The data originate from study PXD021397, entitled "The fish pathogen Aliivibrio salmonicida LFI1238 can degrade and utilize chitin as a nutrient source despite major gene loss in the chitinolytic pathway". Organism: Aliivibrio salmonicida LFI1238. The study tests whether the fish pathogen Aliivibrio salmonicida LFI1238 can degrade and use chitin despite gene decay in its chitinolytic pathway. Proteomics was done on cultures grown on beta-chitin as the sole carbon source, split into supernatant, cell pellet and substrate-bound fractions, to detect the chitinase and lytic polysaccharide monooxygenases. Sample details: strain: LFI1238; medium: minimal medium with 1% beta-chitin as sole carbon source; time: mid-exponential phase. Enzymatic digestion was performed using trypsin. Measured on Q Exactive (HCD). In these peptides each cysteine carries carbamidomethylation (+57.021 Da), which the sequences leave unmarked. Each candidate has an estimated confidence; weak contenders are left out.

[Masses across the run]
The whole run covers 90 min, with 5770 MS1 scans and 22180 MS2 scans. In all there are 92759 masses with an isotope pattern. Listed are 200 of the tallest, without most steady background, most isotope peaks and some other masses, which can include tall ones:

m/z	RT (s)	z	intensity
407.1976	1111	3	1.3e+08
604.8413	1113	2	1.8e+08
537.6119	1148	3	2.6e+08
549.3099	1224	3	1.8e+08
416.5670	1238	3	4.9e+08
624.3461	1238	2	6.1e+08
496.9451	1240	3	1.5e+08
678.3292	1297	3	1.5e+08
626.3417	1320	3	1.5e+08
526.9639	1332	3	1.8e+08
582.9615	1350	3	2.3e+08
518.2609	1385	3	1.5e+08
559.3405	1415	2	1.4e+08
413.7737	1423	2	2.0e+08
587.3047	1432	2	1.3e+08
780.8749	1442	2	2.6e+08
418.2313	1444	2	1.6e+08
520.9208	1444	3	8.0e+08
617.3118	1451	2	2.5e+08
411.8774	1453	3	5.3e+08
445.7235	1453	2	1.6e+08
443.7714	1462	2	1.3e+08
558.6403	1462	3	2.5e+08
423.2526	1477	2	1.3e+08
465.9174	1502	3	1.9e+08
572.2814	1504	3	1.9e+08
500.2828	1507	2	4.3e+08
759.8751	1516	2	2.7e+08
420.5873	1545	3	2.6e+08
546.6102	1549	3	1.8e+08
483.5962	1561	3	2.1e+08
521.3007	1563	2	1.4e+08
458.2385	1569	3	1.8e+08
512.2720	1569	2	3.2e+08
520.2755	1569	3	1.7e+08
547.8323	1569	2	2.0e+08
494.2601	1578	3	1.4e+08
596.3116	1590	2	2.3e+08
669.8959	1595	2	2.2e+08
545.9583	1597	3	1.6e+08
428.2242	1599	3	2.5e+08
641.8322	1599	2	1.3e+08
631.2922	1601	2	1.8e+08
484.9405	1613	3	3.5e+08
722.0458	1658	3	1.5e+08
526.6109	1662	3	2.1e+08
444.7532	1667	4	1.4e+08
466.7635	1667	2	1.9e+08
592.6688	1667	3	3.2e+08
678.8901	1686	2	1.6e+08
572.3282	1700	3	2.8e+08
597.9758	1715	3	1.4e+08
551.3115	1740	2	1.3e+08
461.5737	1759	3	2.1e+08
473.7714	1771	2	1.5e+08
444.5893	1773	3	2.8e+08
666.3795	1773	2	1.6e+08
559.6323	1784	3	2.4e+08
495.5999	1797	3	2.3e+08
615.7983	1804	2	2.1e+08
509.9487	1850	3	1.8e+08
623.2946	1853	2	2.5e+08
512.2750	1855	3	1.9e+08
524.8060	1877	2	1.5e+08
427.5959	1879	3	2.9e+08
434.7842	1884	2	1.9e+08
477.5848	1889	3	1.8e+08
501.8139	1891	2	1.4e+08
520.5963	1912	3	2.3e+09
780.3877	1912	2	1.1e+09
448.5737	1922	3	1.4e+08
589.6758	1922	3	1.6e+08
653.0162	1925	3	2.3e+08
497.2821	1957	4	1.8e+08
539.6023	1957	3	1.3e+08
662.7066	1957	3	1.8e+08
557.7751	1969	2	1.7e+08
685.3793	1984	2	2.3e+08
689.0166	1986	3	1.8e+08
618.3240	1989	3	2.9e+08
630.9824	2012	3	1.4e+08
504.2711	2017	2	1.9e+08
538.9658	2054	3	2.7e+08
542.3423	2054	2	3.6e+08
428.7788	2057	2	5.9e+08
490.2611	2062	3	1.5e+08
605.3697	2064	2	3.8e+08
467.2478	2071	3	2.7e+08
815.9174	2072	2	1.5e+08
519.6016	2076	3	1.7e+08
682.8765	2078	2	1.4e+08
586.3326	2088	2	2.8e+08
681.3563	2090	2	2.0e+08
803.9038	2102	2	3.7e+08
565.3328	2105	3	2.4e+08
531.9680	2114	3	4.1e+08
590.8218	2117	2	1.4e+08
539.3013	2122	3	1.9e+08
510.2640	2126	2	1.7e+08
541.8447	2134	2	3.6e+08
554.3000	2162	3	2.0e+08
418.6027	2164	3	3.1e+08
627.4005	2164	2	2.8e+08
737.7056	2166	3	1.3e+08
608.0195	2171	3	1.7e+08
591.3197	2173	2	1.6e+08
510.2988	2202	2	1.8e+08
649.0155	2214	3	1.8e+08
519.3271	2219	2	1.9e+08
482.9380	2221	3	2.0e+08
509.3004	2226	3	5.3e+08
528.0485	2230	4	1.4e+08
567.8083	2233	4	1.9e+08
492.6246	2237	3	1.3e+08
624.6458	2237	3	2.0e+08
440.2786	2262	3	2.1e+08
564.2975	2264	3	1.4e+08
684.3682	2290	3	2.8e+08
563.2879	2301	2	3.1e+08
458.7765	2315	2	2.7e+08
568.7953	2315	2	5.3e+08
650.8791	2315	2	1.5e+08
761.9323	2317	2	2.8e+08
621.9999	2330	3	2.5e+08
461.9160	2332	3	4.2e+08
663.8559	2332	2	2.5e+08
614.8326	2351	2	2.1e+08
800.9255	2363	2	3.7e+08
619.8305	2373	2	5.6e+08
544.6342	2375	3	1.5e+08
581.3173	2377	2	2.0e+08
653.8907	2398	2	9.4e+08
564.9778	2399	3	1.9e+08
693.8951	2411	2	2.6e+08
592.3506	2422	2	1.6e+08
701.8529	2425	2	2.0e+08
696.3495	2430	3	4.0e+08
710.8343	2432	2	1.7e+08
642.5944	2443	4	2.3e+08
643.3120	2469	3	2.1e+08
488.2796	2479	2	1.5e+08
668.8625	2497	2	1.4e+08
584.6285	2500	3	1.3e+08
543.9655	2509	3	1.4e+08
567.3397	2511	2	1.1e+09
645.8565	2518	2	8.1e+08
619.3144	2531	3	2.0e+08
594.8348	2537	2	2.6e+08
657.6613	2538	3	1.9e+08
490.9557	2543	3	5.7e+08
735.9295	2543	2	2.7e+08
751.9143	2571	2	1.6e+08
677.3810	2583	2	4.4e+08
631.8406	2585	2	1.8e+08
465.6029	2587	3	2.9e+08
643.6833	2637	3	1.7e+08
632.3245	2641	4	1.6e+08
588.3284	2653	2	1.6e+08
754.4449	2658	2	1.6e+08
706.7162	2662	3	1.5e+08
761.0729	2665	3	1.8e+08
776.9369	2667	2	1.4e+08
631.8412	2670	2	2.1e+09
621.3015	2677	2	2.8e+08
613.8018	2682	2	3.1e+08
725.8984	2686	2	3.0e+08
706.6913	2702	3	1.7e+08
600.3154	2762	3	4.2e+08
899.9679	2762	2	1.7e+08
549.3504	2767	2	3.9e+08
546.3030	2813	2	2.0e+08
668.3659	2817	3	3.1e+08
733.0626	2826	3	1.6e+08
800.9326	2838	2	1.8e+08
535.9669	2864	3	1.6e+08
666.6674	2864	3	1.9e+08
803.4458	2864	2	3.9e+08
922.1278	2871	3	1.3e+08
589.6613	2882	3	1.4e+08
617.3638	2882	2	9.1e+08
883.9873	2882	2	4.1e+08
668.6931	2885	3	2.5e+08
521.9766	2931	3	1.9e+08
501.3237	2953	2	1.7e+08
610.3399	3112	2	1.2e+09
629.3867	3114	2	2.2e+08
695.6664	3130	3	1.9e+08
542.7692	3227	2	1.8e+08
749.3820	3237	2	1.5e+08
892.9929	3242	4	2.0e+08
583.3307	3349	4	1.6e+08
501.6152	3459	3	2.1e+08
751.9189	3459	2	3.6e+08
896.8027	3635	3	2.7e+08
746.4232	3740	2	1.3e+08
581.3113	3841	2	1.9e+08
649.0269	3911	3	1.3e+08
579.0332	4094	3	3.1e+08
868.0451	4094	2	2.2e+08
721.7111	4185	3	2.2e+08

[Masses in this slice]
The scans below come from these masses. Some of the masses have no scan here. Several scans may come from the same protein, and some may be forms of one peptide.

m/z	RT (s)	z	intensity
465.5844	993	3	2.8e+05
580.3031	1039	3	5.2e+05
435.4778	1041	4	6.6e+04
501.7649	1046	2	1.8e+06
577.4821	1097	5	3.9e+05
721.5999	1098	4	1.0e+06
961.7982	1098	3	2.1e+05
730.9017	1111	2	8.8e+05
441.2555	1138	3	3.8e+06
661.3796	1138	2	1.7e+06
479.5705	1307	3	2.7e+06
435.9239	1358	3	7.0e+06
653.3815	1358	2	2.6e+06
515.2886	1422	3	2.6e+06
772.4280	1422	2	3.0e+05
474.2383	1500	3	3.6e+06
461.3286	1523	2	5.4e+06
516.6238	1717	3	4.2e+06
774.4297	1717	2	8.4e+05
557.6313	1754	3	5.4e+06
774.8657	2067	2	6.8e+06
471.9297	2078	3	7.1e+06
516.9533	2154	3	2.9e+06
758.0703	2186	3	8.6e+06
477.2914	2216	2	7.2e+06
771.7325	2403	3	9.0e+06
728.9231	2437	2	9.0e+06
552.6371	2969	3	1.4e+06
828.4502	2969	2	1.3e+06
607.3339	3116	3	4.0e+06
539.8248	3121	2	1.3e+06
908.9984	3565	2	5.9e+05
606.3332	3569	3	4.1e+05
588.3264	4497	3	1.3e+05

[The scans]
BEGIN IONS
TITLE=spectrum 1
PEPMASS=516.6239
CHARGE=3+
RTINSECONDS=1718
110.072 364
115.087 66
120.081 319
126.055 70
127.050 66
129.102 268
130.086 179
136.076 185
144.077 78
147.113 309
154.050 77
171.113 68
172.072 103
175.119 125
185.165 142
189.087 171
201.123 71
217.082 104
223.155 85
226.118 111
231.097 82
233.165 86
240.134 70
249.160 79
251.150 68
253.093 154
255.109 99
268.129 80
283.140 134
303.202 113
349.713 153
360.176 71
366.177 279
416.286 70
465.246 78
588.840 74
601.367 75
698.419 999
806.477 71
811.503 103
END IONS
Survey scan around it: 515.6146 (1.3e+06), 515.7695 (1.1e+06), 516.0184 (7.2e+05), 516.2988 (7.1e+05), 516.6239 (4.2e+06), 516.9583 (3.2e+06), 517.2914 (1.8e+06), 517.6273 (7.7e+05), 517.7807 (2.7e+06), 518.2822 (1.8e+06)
Peaks accounted for:
- y1, 147.11
- y3, 303.20
- y4, 416.29
- y6, 601.37
- y7, 698.42
- y7²⁺, 349.71
- y8, 811.50
- y11²⁺, 588.84
- b2, 172.07
- y1-H2O, 129.10
- y1-NH3, 130.09
- b3-H2O, 255.11
- b7-H2O²⁺, 360.18
- b9-H2O²⁺, 465.25
- a2, 144.08
- int. IG, 171.11
- int. TV, 201.12
- int. HI-CO, 223.16
- int. HI, 251.15
- int. DH, 253.09
- int. PAN, 283.14
- int. IDH, 366.18
- imm. H, 110.07
Best match: NGTVIDHIPANIGVK
Estimated confidence: high, 99%
Could also be: none close

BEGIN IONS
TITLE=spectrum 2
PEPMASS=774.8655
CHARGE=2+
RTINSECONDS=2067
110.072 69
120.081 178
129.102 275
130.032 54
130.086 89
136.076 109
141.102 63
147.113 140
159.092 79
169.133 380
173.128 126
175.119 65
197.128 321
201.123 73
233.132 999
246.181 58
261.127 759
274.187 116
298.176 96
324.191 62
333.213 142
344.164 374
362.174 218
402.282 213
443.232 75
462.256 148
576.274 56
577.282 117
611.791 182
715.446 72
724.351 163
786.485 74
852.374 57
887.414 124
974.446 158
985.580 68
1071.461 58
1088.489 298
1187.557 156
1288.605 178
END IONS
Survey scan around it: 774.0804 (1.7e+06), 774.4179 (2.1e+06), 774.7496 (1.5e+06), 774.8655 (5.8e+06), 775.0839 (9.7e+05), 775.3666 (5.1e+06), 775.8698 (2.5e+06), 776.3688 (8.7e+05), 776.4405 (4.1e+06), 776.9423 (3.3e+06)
Peaks accounted for:
- y1, 147.11
- y2, 246.18
- y3, 333.21
- y4, 462.26
- y5, 577.28
- y6, 724.35
- y7, 887.41
- y8, 974.45
- y9, 1088.49
- y10, 1187.56
- y11, 1288.61
- b2, 261.13
- b3, 362.17
- y1-H2O, 129.10
- y1-NH3, 130.09
- y9-NH3, 1071.46
- b2-CH4SO, 197.13
- b3-CH4SO, 298.18
- b3-H2O, 344.16
- b4-H2O, 443.23
- a2, 233.13
- int. TV-CO, 173.13
- int. TV, 201.12
- imm. F, 120.08
- imm. Y, 136.08
Best match: M[Oxidation]LTVNSYFDESVK
Estimated confidence: high, 99%
Could also be: none close

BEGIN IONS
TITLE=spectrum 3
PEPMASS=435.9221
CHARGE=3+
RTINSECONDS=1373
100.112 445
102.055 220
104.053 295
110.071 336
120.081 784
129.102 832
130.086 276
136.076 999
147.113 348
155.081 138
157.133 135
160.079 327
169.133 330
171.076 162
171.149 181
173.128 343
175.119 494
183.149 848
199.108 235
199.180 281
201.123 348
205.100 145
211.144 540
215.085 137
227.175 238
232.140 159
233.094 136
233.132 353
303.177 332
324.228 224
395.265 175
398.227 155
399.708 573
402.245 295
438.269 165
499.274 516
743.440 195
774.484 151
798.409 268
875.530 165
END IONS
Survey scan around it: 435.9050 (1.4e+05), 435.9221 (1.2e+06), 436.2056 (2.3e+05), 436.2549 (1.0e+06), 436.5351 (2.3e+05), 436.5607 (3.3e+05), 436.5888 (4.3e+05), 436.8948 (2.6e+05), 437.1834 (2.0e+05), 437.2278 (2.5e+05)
Peaks accounted for:
- y1, 175.12
- y7, 774.48
- y8, 875.53
- y8²⁺, 438.27
- b2, 233.09
- b2-H2O, 215.09
- a2, 205.10
- imm. M, 104.05
Best match: MTVVTGSLTIKR
Estimated confidence: fairly high, 90%
Could also be: none close

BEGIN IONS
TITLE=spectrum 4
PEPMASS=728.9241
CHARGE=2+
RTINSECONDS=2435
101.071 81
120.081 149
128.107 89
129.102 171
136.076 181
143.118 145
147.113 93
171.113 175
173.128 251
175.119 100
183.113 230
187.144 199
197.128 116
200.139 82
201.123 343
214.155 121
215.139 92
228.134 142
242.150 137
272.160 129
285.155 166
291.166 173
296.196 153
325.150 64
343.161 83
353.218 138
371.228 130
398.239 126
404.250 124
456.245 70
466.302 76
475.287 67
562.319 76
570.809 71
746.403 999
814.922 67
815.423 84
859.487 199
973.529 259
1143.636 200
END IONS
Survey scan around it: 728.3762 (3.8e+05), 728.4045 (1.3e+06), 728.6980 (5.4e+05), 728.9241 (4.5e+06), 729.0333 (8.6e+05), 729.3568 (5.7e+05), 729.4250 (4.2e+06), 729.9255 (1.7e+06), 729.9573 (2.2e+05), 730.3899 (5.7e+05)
Peaks accounted for:
- y1, 147.11
- y3, 291.17
- y4, 404.25
- y5, 475.29
- y6, 562.32
- y8, 746.40
- y9, 859.49
- y10, 973.53
- y12, 1143.64
- b2, 201.12
- b4, 371.23
- y1-H2O, 129.10
- b2-H2O, 183.11
- b3-H2O, 296.20
- b4-H2O, 353.22
- b5-H2O, 466.30
- a2, 173.13
- int. IG-CO, 143.12
- int. IG, 171.11
- int. TI-CO, 187.14
- int. TI-H2O, 197.13
- int. LN-CO, 200.14
- int. TI, 215.14
- int. LN, 228.13
- int. ALG, 242.15
- int. TIG, 272.16
- int. GLN, 285.16
- int. PSSA, 343.16
- int. IGLN, 398.24
- int. PSSAL, 456.25
Best match: VTIGLNLPSSALGSK
Estimated confidence: high, 99%
Could also be: none close

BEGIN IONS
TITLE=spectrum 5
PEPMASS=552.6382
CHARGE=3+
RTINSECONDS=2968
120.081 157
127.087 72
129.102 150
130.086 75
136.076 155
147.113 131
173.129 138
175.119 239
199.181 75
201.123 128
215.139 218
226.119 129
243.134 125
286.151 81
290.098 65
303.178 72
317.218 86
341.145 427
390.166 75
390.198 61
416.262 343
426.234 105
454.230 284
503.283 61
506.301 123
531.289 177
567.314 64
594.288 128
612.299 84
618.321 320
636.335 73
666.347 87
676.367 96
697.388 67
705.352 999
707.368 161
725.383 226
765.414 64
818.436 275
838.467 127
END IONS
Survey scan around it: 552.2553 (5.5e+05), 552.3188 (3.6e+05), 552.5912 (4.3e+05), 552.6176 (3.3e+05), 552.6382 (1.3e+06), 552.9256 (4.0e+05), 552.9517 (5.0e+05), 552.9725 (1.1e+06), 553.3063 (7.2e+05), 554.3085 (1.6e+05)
Peaks accounted for:
- y1, 175.12
- y2, 303.18
- y3, 416.26
- y4, 531.29
- y5, 618.32
- y6, 705.35
- y7, 818.44
- b4, 454.23
- b5, 567.31
- b7, 725.38
- b8, 838.47
- y2-NH3, 286.15
- b6-H2O, 636.34
- b7-H2O, 707.37
- a4, 426.23
- a7, 697.39
- int. IS-CO, 173.13
- int. IS, 201.12
- int. PQ, 226.12
- int. SSD, 290.10
- int. PQD, 341.15
- int. PQDISA, 612.30
Best match: LPQDISAIISSDLQR
Estimated confidence: high, 99%
Could also be: none close
Likely co-fragmented peptide: AMTPYEVVVYLNEK, 3+, precursor 552.62. Ions: y1 147.11, y3 390.20, y4 503.28, y5 666.35, y6 765.41

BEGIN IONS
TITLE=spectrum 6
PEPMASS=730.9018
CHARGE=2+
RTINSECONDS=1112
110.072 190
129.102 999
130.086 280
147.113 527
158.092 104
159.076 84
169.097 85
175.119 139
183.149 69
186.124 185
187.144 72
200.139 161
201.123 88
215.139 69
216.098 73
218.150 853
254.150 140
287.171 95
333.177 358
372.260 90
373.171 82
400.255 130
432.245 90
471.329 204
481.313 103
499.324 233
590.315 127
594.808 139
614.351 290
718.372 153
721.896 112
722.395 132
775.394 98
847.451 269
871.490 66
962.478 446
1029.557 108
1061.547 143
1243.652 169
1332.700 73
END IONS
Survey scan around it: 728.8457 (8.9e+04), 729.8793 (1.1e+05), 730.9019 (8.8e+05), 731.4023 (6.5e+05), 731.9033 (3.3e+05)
Peaks accounted for:
- y1, 147.11
- y2, 218.15
- b2, 159.08
- b3, 216.10
- y1-H2O, 129.10
- y1-NH3, 130.09
- y2-H2O, 200.14
- y2-NH3, 201.12
- y11-NH3²⁺, 614.35
- precursor-NH3²⁺, 721.90
- precursor-NH3²⁺ M+1, 722.40
Best match: ASGGRRSQTVELAK isolated at M+1
Estimated confidence: low, 40%
Could also be: none close

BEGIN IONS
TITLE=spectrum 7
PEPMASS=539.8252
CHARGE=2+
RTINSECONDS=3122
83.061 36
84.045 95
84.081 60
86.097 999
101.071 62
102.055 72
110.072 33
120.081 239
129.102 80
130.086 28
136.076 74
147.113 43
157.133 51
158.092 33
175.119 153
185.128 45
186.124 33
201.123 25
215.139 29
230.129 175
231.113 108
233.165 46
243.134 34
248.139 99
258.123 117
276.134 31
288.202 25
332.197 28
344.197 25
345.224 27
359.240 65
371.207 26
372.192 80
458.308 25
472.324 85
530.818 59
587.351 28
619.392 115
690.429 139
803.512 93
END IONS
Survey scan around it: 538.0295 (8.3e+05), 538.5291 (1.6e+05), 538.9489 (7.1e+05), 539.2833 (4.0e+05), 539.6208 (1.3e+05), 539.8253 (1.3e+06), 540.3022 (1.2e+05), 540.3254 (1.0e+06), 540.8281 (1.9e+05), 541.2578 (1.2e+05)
Peaks accounted for:
- y1, 175.12
- y2, 288.20
- y3, 359.24
- y4, 472.32
- y5, 619.39
- y6, 690.43
- y7, 803.51
- b2, 276.13
- y1-NH3, 158.09
- b2-H2O, 258.12
- b3-H2O, 371.21
- b3-NH3, 372.19
- a1, 101.07
- a2, 248.14
- precursor-H2O²⁺, 530.82
- int. LA-CO, 157.13
- int. LA, 185.13
- int. FLA, 332.20
- imm. Q-NH3, 84.05
- imm. L/I, 86.10
- imm. F, 120.08
Best match: QFLAFLALR
Estimated confidence: high, 99%
Could also be: none close

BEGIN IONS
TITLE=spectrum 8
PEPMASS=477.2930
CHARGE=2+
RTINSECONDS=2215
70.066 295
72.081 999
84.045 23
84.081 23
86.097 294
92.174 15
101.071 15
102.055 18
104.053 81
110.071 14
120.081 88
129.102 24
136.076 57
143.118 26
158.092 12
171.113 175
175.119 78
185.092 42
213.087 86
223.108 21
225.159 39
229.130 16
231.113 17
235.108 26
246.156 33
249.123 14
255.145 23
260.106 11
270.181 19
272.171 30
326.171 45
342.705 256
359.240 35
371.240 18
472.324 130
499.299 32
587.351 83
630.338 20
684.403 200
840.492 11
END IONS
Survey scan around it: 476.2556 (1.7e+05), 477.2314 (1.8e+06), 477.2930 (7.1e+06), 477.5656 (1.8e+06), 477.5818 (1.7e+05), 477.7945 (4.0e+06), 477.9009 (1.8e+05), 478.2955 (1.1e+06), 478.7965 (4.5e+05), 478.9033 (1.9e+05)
Peaks accounted for:
- y1, 175.12
- y2, 246.16
- y3, 359.24
- y4, 472.32
- y5, 587.35
- y6, 684.40
- y6²⁺, 342.71
- y8, 840.49
- b2, 171.11
- b3, 270.18
- y1-NH3, 158.09
- y2-NH3, 229.13
- a2, 143.12
- int. PD-CO, 185.09
- int. PD, 213.09
- int. PDL, 326.17
- imm. P, 70.07
- imm. V, 72.08
- imm. L/I, 86.10
Best match: LGVPDLIAR
Estimated confidence: high, 99%
Could also be: none close

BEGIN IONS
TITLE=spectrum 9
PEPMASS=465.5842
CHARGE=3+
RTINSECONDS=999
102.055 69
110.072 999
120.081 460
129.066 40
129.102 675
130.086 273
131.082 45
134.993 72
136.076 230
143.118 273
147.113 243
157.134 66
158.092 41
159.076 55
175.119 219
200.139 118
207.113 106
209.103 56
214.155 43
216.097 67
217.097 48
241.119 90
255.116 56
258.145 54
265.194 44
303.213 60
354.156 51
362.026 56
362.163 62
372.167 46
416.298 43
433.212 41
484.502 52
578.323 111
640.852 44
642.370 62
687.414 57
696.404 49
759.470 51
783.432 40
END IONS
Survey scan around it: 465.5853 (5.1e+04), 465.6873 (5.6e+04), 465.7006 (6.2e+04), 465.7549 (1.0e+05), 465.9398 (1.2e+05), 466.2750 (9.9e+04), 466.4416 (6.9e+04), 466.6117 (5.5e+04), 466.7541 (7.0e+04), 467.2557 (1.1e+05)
Peaks accounted for:
- y1, 175.12
- y2, 303.21
- y3, 416.30
- y4²⁺, 265.19
- y10²⁺, 640.85
- y1-NH3, 158.09
- y3-NH3²⁺, 200.14
- imm. Y, 136.08
Best match: NSTRYQ[Deamidated]DLIKR
Estimated confidence: medium, 70%
Could also be: N[Deamidated]STRYQDLIKR, very low, 10%

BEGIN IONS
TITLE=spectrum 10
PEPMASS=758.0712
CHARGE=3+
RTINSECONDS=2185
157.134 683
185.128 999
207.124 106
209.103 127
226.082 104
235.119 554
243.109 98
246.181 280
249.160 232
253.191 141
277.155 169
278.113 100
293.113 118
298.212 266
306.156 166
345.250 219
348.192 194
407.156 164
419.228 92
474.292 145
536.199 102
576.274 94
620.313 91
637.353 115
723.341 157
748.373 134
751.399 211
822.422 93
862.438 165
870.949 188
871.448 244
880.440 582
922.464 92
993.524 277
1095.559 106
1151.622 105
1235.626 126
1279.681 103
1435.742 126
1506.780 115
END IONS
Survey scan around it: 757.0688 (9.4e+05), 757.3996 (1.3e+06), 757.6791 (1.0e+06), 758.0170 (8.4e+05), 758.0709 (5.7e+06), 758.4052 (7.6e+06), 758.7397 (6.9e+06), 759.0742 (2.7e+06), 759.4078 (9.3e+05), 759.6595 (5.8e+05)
Peaks accounted for:
- y2, 246.18
- y3, 345.25
- y4, 474.29
- y5, 637.35
- y6, 751.40
- y7, 880.44
- y8, 993.52
- y10, 1235.63
- y12, 1435.74
- y13, 1506.78
- y14²⁺, 822.42
- y15²⁺, 870.95
- b2, 185.13
- b3, 298.21
- b11, 1151.62
- b12, 1279.68
- y7-H2O, 862.44
- a2, 157.13
- int. PH-CO, 207.12
- int. HA, 209.10
- int. PH, 235.12
- int. NQ, 243.11
- int. LY-CO, 249.16
- int. LY, 277.16
- int. NY, 278.11
- int. YE, 293.11
- int. APH, 306.16
- int. ALY, 348.19
- int. ENY, 407.16
- int. ALYA, 419.23
- int. ENYE, 536.20
- int. PHATVN, 620.31
- y15²⁺ M+1, 871.45
Best match: LALYAPHATVNQIENYEVVK
Estimated confidence: high, 99%
Could also be: none close

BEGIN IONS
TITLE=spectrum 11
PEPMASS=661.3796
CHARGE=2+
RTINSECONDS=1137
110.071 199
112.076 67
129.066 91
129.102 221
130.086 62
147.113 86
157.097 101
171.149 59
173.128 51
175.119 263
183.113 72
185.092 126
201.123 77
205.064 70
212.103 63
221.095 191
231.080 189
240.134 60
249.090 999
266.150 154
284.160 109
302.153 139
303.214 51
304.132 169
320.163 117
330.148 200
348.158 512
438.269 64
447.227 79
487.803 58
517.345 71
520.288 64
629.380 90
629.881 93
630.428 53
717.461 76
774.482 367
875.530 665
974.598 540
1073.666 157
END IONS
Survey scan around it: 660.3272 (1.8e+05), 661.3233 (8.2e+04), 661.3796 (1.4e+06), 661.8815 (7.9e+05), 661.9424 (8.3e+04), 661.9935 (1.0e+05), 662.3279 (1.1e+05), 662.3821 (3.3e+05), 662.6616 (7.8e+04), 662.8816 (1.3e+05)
Relative to scan 3, the neutral mass is about 16.00 Da heavier. The peaks in common include that scan's y1, y7, y8 and y8²⁺. Moved by the same mass: that scan's b2 to 249.09.
Peaks accounted for:
- y1, 175.12
- y2, 303.21
- y4, 517.35
- y5, 630.43
- y6, 717.46
- y7, 774.48
- y8, 875.53
- y8²⁺, 438.27
- y9, 974.60
- y9²⁺, 487.80
- y10, 1073.67
- b2, 249.09
- b3, 348.16
- b4, 447.23
- b2-CH4SO, 185.09
- b2-H2O, 231.08
- b3-CH4SO, 284.16
- b3-H2O, 330.15
- a2, 221.10
- a3, 320.16
- precursor-CH4SO²⁺, 629.38
- int. TV-CO, 173.13
- int. TV-H2O, 183.11
- int. TV, 201.12
- precursor-CH4SO²⁺ M+1, 629.88
Best match: M[Oxidation]TVVTGSLTIKR
Estimated confidence: high, 99%
Could also be: none close

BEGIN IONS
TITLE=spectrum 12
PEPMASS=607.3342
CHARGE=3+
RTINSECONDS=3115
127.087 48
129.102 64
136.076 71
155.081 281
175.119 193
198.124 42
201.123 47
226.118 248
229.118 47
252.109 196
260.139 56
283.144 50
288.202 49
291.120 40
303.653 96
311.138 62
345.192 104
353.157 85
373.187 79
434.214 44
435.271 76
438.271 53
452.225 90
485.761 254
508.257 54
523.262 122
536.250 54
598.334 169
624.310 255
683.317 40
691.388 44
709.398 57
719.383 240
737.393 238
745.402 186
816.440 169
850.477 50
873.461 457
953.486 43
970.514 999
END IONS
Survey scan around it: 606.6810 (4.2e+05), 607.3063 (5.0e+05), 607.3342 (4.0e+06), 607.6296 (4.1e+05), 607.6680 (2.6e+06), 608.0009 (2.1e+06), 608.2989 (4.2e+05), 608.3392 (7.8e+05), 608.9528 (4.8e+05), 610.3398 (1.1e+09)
Peaks accounted for:
- y1, 175.12
- y2, 288.20
- y3, 435.27
- y4, 598.33
- y5, 745.40
- y6, 816.44
- y7, 873.46
- y8, 970.51
- y8²⁺, 485.76
- b2, 252.11
- b3, 353.16
- b4, 452.23
- b5, 523.26
- b6, 624.31
- b7, 737.39
- b8, 850.48
- y8-NH3, 953.49
- b4-H2O, 434.21
- b6-H2O²⁺, 303.65
- b7-H2O, 719.38
- a7, 709.40
- int. PG-CO, 127.09
- int. PG, 155.08
- int. TV, 201.12
- int. PGA, 226.12
- int. FY-CO, 283.14
- int. FY, 311.14
- int. PGAF, 373.19
- int. PGAFY, 536.25
- int. PGAFYF, 683.32
- imm. Y, 136.08
Best match: HNTVATLLPGAFYFLR
Estimated confidence: high, 99%
Could also be: none close

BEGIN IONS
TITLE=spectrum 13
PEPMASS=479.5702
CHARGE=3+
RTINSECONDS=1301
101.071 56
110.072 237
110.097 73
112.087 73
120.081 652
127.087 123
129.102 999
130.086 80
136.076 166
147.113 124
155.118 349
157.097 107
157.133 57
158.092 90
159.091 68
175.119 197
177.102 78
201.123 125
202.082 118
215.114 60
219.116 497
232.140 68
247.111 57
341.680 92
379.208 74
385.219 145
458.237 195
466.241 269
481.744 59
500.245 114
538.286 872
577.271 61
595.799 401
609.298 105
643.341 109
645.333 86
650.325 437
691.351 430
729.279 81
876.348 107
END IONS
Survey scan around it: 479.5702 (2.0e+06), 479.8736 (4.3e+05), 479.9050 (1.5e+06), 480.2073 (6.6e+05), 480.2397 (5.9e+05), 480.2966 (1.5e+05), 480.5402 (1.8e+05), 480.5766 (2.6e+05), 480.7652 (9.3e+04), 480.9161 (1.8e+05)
Peaks accounted for:
- y1, 175.12
- y2, 232.14
- y3, 379.21
- y4, 466.24
- y6, 691.35
- y8²⁺, 481.74
- y9²⁺, 538.29
- y10²⁺, 595.80
- y11²⁺, 645.33
- b2, 247.11
- y1-NH3, 158.09
- y2-NH3, 215.11
- y5-NH3, 577.27
- a2, 219.12
- precursor-CH4SO³⁺, 458.24
- int. DIR, 385.22
- int. DIRD, 500.25
- imm. Q, 101.07
- imm. R-NH3, 112.09
- imm. F, 120.08
Best match: M[Oxidation]VDIRDPQSFGR
Estimated confidence: high, 99%
Could also be: none close

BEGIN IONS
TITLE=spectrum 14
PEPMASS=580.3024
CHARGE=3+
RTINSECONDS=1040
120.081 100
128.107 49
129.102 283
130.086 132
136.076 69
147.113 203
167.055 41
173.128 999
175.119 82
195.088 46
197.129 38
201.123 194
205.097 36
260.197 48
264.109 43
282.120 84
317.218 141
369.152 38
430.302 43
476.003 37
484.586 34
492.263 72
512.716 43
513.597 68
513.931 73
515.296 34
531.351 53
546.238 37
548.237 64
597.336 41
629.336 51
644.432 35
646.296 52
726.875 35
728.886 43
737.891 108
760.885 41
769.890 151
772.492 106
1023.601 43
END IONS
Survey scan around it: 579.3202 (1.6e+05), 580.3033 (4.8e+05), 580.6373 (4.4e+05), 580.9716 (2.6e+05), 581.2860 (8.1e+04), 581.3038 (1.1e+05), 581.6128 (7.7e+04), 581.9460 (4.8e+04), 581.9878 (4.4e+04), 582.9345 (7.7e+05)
Peaks accounted for:
- y1, 147.11
- y2, 260.20
- y3, 317.22
- y4, 430.30
- y5, 531.35
- y6, 644.43
- y8, 772.49
- y11, 1023.60
- y13²⁺, 629.34
- y15³⁺, 484.59
- y16²⁺, 769.89
- y16³⁺, 513.60
- b2, 201.12
- b11²⁺, 512.72
- b12²⁺, 548.24
- y1-H2O, 129.10
- y1-NH3, 130.09
- y13-CH4SO²⁺, 597.34
- y16-CH4SO²⁺, 737.89
- y16-H2O²⁺, 760.89
- b14-H2O²⁺, 646.30
- a2, 173.13
- int. GH, 195.09
- int. SGH-H2O, 264.11
- int. SGH, 282.12
- int. SGHS, 369.15
- y16³⁺ M+1, 513.93
Best match: SISGHSM[Oxidation]GGHGAITIGLK
Estimated confidence: high, 99%
Could also be: none close

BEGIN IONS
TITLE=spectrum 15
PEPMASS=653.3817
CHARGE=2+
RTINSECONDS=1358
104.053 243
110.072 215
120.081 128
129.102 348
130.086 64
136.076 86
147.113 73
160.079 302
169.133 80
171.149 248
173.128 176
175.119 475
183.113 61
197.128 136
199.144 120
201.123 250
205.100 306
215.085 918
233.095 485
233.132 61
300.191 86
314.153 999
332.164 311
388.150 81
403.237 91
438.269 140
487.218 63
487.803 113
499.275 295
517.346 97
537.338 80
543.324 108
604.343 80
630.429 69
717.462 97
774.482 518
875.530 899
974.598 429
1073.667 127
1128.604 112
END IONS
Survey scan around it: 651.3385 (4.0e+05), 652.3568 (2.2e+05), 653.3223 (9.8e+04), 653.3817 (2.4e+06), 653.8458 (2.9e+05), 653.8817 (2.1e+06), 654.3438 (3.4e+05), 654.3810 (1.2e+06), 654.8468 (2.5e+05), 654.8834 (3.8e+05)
The same neutral mass as scan 3, in a different charge state and at about the same time. Recurring here: that scan's b2, y1, y7, y8 and y8²⁺.
Peaks accounted for:
- y1, 175.12
- y4, 517.35
- y5, 630.43
- y6, 717.46
- y7, 774.48
- y8, 875.53
- y8²⁺, 438.27
- y9, 974.60
- y9²⁺, 487.80
- y10, 1073.67
- y10²⁺, 537.34
- b2, 233.10
- b3, 332.16
- b2-H2O, 215.09
- b3-H2O, 314.15
- a2, 205.10
- int. VV-CO, 171.15
- int. TV-CO, 173.13
- int. TV-H2O, 183.11
- int. VV, 199.14
- int. TV, 201.12
- int. TVV, 300.19
- imm. M, 104.05
Best match: MTVVTGSLTIKR
Estimated confidence: high, 99%
Could also be: none close

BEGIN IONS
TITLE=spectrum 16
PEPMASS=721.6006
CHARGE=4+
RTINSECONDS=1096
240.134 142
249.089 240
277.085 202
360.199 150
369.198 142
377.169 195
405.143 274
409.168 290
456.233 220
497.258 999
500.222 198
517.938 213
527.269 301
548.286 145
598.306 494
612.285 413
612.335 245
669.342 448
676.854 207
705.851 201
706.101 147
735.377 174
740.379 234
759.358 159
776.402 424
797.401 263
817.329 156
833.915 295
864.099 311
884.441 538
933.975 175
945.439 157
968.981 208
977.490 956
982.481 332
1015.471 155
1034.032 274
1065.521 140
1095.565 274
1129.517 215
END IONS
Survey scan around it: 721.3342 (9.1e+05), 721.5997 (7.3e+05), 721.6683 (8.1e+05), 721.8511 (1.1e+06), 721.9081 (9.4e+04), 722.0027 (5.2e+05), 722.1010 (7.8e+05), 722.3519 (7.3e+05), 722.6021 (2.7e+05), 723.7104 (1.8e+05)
Peaks accounted for:
- y3, 360.20
- y4, 497.26
- y5, 612.29
- y6, 740.38
- y8, 982.48
- y9, 1095.57
- y9²⁺, 548.29
- y10²⁺, 612.34
- y11²⁺, 676.85
- y13²⁺, 776.40
- y13³⁺, 517.94
- y14²⁺, 833.92
- y15²⁺, 884.44
- y16²⁺, 933.98
- y17²⁺, 977.49
- y18²⁺, 1034.03
- y19³⁺, 735.38
- b2, 277.09
- b3, 405.14
- b6, 817.33
- b6²⁺, 409.17
- y17-NH3²⁺, 968.98
- b8-H2O²⁺, 500.22
- a2, 249.09
Best match: M[Oxidation]EQFQHISVTDAQEKLNQKDHNAR
Estimated confidence: high, 99%
Could also be: none close
Likely co-fragmented peptide: NGTDGSLSTSINAM[Oxidation]QAAASGHR, 3+, precursor 721.33. Ions: y3 369.20, y4 456.23, y5 527.27, y6 598.31, y7 669.34, y8 797.40, y10 1015.47, y11 1129.52

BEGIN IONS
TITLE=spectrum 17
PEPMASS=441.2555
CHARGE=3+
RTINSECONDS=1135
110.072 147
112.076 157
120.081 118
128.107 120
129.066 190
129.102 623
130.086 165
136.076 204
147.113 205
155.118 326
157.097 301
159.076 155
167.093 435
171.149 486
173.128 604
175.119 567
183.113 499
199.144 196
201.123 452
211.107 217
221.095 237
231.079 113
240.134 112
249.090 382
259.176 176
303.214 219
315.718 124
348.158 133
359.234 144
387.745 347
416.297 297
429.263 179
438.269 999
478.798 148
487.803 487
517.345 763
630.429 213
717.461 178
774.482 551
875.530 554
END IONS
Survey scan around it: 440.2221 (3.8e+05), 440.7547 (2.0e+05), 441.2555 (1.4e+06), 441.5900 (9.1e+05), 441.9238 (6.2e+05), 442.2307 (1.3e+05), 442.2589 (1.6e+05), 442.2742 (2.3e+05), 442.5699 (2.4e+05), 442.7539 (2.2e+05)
The same neutral mass as scan 11, in a different charge state and at about the same time. Recurring here: that scan's y2, y4, y5, y6, y7, y8, y8²⁺ and y9²⁺.
Peaks accounted for:
- y1, 175.12
- y2, 303.21
- y3, 416.30
- y4, 517.35
- y4²⁺, 259.18
- y5, 630.43
- y5²⁺, 315.72
- y6, 717.46
- y6²⁺, 359.23
- y7, 774.48
- y7²⁺, 387.75
- y8, 875.53
- y8²⁺, 438.27
- y9²⁺, 487.80
- b2, 249.09
- b3, 348.16
- y8-H2O²⁺, 429.26
- y9-H2O²⁺, 478.80
- b2-H2O, 231.08
- a2, 221.10
- int. TG, 159.08
- int. VV-CO, 171.15
- int. TV-CO, 173.13
- int. TV-H2O, 183.11
- int. VV, 199.14
- int. TV, 201.12
Best match: M[Oxidation]TVVTGSLTIKR
Estimated confidence: high, 99%
Could also be: none close

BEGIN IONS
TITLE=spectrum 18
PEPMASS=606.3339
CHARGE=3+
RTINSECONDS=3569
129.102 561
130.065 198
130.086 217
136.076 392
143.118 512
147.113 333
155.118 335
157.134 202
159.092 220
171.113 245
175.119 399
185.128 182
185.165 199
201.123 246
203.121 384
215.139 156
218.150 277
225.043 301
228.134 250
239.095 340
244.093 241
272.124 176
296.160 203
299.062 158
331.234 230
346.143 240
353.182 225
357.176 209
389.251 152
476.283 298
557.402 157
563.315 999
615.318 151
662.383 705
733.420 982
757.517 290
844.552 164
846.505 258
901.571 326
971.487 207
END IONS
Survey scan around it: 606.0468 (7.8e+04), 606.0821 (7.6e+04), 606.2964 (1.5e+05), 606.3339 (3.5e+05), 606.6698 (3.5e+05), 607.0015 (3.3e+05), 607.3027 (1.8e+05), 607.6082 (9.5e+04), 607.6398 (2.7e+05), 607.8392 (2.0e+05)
Peaks accounted for:
- y1, 175.12
- y3, 389.25
- y4, 476.28
- y5, 563.32
- y6, 662.38
- y7, 733.42
- y8, 846.51
- b3, 346.14
- b6, 615.32
- b9, 971.49
- a2, 203.12
- int. DVG, 272.12
- int. LNE, 357.18
Best match: VMDVGLLNELAVSSLTR
Estimated confidence: high, 99%
Could also be: none close

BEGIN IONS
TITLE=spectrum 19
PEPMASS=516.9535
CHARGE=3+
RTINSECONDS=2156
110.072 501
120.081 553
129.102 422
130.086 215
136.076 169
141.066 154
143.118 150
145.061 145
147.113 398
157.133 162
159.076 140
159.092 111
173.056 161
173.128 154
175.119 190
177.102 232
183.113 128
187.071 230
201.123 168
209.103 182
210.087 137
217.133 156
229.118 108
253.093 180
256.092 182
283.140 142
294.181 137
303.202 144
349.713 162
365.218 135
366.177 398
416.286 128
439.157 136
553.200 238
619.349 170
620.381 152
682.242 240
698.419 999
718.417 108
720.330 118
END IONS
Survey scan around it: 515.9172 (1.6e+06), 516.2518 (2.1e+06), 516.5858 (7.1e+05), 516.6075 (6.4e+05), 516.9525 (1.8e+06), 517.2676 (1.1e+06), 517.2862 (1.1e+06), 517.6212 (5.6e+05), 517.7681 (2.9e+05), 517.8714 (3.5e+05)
Against scan 1, the neutral mass is about 0.99 Da heavier. Recurring here: scan 1's y1, y3, y4, y7 and y7²⁺. Shifted by that mass: that scan's b2 to 173.06.
Peaks accounted for:
- y1, 147.11
- y3, 303.20
- y4, 416.29
- y7, 698.42
- y7²⁺, 349.71
- b2, 173.06
- y1-H2O, 129.10
- y1-NH3, 130.09
- b3-H2O, 256.09
- b7-H2O, 720.33
- a2, 145.06
- int. PAN, 283.14
- int. IDH, 366.18
- imm. H, 110.07
Best match: N[Deamidated]GTVIDHIPANIGVK
Estimated confidence: medium, 80%
Could also be: none close

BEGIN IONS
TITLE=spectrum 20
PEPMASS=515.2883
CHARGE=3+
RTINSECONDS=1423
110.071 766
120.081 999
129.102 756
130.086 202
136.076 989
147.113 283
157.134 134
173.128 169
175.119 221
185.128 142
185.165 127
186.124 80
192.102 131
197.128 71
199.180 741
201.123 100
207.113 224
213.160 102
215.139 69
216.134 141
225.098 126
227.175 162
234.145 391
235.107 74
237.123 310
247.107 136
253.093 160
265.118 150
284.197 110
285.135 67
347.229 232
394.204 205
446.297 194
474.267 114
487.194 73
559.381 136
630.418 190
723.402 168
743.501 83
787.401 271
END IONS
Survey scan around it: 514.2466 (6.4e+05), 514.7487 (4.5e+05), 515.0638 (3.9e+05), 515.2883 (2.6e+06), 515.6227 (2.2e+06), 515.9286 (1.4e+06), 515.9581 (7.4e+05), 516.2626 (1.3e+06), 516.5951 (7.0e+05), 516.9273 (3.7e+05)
Peaks accounted for:
- y1, 147.11
- y2, 234.15
- y3, 347.23
- y4, 446.30
- y5, 559.38
- y6, 630.42
- y7, 743.50
- b2, 235.11
- b4, 487.19
- y1-H2O, 129.10
- y1-NH3, 130.09
- y2-H2O, 216.13
- y4-NH3²⁺, 215.14
- a2, 207.11
- int. LA-CO, 157.13
- int. LS-CO, 173.13
- int. LA, 185.13
- int. IV-CO, 185.17
- int. GK, 186.12
- int. LS, 201.12
- int. IV, 213.16
- int. SH, 225.10
- int. HD, 253.09
- int. AIV, 284.20
- imm. H, 110.07
- imm. F, 120.08
Best match: FSHDGKELAIVLSK
Estimated confidence: high, 99%
Could also be: none close

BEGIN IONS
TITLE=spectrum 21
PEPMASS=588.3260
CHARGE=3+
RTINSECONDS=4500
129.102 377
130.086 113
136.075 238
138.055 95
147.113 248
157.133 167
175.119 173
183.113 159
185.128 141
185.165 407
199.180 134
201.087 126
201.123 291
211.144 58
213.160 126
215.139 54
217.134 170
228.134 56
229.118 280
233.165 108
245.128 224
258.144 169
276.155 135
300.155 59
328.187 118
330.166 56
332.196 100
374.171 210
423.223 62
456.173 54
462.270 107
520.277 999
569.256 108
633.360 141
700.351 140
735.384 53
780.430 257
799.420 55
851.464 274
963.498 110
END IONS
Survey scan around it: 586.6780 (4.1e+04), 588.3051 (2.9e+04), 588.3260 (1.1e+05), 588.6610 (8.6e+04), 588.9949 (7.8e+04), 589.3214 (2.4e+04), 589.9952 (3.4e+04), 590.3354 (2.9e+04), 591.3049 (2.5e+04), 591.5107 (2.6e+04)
Peaks accounted for:
- y1, 147.11
- y2, 276.16
- y3, 423.22
- y4, 520.28
- y5, 633.36
- y6, 780.43
- y7, 851.46
- b2, 229.12
- b3, 300.16
- b7, 700.35
- b8, 799.42
- y1-H2O, 129.10
- y1-NH3, 130.09
- y2-H2O, 258.14
- b6-H2O, 569.26
- a2, 201.12
- int. LA-CO, 157.13
- int. LA, 185.13
- int. LV-CO, 185.17
- int. LP, 211.14
- int. LV, 213.16
- int. PF-CO, 217.13
- int. PF, 245.13
- int. DLV, 328.19
- int. TDL, 330.17
- int. LAF, 332.20
- int. PFE, 374.17
Best match: IDAATDLVLAFLPFEK
Estimated confidence: high, 99%
Could also be: none close

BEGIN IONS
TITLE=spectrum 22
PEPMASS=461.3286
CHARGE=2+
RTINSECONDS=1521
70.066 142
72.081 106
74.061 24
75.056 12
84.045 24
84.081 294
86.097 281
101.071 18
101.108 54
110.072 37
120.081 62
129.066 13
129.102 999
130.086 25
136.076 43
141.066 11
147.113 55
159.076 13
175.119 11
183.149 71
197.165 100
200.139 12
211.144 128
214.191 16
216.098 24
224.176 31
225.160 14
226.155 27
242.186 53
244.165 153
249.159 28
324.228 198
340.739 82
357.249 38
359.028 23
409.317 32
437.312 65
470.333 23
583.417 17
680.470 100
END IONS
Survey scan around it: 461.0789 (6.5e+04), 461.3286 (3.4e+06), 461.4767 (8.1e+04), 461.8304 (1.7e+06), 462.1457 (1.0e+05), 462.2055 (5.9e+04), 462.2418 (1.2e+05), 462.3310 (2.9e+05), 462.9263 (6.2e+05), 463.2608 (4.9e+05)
Peaks accounted for:
- y1, 147.11
- y2, 244.17
- y3, 357.25
- y4, 470.33
- y5, 583.42
- y6, 680.47
- y6²⁺, 340.74
- b2, 242.19
- y1-H2O, 129.10
- y1-NH3, 130.09
- y2-H2O, 226.16
- b2-H2O, 224.18
- b2-NH3, 225.16
- a1, 101.11
- a2, 214.19
- int. IPL, 324.23
- int. IPLI, 437.31
- imm. P, 70.07
- imm. K-NH3, 84.08
- imm. L/I, 86.10
Best match: KIPLILPK
Estimated confidence: high, 99%
Could also be: none close

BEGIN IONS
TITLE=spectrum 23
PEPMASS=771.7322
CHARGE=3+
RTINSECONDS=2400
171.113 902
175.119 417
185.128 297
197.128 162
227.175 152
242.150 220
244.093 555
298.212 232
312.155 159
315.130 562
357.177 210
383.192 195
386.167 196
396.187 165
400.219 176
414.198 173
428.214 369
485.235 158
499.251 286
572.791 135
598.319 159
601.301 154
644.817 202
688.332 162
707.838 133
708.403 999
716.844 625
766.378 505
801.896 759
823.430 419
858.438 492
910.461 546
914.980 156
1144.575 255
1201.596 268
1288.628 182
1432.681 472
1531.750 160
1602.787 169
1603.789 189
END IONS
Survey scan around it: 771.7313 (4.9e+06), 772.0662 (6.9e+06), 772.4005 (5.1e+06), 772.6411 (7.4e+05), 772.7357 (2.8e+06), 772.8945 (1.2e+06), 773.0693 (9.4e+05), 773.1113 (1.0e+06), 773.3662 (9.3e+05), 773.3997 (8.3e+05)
Peaks accounted for: none
Best match: no peptide assigned

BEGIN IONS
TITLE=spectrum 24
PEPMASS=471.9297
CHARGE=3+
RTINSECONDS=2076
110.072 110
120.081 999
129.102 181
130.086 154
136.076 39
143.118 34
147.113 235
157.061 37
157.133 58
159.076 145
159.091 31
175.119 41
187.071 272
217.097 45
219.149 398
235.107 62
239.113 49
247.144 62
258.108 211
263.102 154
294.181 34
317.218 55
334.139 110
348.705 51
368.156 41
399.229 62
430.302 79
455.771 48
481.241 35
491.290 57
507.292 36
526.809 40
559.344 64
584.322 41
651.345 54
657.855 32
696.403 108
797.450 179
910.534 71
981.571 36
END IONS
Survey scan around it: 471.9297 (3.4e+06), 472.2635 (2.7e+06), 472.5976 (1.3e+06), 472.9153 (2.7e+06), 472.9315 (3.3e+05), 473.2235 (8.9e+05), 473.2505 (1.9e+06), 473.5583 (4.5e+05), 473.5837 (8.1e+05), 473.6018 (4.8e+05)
Peaks accounted for:
- y1, 147.11
- y3, 317.22
- y4, 430.30
- y5, 559.34
- y6, 696.40
- y6²⁺, 348.71
- y7, 797.45
- y7²⁺, 399.23
- y8, 910.53
- y8²⁺, 455.77
- y9, 981.57
- y9²⁺, 491.29
- y10²⁺, 526.81
- y11²⁺, 584.32
- y12²⁺, 657.86
- b2, 247.14
- y1-H2O, 129.10
- y1-NH3, 130.09
- a2, 219.15
- int. DA-CO, 159.08
- int. DA, 187.07
- int. FD-CO, 235.11
- int. TH, 239.11
- int. DAA, 258.11
- int. FD, 263.10
- int. FDA, 334.14
- int. THE, 368.16
- int. LTHE, 481.24
- imm. H, 110.07
- imm. F, 120.08
Best match: VFDAALTHELGIK
Estimated confidence: high, 99%
Could also be: none close

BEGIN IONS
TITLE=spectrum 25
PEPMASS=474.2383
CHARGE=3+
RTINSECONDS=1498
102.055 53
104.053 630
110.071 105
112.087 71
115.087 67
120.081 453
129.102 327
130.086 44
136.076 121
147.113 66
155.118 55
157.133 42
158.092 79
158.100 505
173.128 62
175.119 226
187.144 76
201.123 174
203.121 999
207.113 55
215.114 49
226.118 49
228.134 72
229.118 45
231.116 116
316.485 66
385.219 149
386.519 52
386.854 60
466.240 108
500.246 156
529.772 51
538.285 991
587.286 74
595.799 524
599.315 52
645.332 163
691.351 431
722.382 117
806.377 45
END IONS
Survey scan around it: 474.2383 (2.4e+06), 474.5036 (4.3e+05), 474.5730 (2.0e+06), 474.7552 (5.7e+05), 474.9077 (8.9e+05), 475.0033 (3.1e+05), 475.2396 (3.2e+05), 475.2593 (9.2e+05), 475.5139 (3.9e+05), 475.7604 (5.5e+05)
Compared with scan 13, the neutral mass is about 16.00 Da lighter. Shared peaks include scan 13's y1, y4, y6, y9²⁺, y10²⁺ and y11²⁺. Shifted by that mass: scan 13's b2 to 231.12.
Peaks accounted for:
- y1, 175.12
- y4, 466.24
- y6, 691.35
- y7, 806.38
- y9²⁺, 538.29
- y10²⁺, 595.80
- y11²⁺, 645.33
- b2, 231.12
- y1-NH3, 158.09
- y2-NH3, 215.11
- y9-NH3²⁺, 529.77
- y10-NH3²⁺, 587.29
- a2, 203.12
- int. DI-CO, 201.12
- int. PQ, 226.12
- int. DI, 229.12
- int. DIR, 385.22
- int. DIRD, 500.25
- imm. M, 104.05
- imm. R-NH3, 112.09
- imm. F, 120.08
Best match: MVDIRDPQSFGR
Estimated confidence: high, 99%
Could also be: none close

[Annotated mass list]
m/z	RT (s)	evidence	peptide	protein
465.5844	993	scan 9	NSTRYQ[Deamidated]DLIKR (uncertain)	rpsO, if the peptide is right
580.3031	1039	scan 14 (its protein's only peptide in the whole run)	SISGHSM[Oxidation]GGHGAITIGLK	yeiG (rests on one peptide)
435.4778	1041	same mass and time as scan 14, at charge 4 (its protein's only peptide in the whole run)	SISGHSM[Oxidation]GGHGAITIGLK	yeiG (rests on one peptide)
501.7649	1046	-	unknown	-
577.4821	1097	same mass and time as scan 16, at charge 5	M[Oxidation]EQFQHISVTDAQEKLNQKDHNAR	glpE
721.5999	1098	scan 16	M[Oxidation]EQFQHISVTDAQEKLNQKDHNAR	glpE
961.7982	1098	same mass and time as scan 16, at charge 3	M[Oxidation]EQFQHISVTDAQEKLNQKDHNAR	glpE
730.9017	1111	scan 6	ASGGRRSQTVELAK isolated at M+1 (only a guess)	-
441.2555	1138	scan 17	M[Oxidation]TVVTGSLTIKR	ppnP
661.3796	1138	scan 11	M[Oxidation]TVVTGSLTIKR	ppnP
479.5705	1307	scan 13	M[Oxidation]VDIRDPQSFGR	glpE
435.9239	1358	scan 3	MTVVTGSLTIKR	ppnP
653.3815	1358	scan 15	MTVVTGSLTIKR	ppnP
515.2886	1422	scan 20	FSHDGKELAIVLSK	tolB
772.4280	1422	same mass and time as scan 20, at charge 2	FSHDGKELAIVLSK	tolB
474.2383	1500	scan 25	MVDIRDPQSFGR	glpE
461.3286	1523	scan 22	KIPLILPK	pyrI
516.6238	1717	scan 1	NGTVIDHIPANIGVK	pyrI
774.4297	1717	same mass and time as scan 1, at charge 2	NGTVIDHIPANIGVK	pyrI
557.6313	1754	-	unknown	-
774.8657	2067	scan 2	M[Oxidation]LTVNSYFDESVK	ppnP
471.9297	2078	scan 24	VFDAALTHELGIK	hutI
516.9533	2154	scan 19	N[Deamidated]GTVIDHIPANIGVK (uncertain)	pyrI, if the peptide is right
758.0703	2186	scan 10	LALYAPHATVNQIENYEVVK	pyrI
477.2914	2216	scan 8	LGVPDLIAR	hutI
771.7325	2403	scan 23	unknown	-
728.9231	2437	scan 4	VTIGLNLPSSALGSK	pyrI
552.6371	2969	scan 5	LPQDISAIISSDLQR	tolB
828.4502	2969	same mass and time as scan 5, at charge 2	LPQDISAIISSDLQR	tolB
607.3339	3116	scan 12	HNTVATLLPGAFYFLR	hutI
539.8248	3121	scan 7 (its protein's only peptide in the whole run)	QFLAFLALR	VSAL_II0887 (rests on one peptide)
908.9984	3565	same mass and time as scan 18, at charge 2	VMDVGLLNELAVSSLTR	queC
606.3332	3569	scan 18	VMDVGLLNELAVSSLTR	queC
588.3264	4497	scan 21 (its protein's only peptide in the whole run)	IDAATDLVLAFLPFEK	lpxB (rests on one peptide)

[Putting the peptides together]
- Scans 1, 4, 10 and 22: 4 peptides of Aspartate carbamoyltransferase regulatory chain (pyrI, B6EMC2). These scans cover residues 14-28, 42-56 and 74-101 of its 154 residues. Scan 19 may belong here too.
- Scans 2, 3, 11, 15 and 17: 2 peptides of Pyrimidine/purine nucleoside phosphorylase (ppnP, B6ERS6). These scans cover residues 1-13 and 44-55 of its 93 residues.
- Scans 5 and 20: 2 peptides of Tol-Pal system protein TolB (tolB, B6EGK3). These scans cover residues 51-65 and 271-284 of its 450 residues.
- Scans 8, 12 and 24: 3 peptides of Imidazolonepropionase (hutI, B6ERX5). These scans cover residues 228-240, 280-295 and 390-398 of its 407 residues.
- Scans 13, 16 and 25: 2 peptides of Thiosulfate sulfurtransferase GlpE (glpE, B6ENU6). These scans cover residues 1-36 of its 107 residues.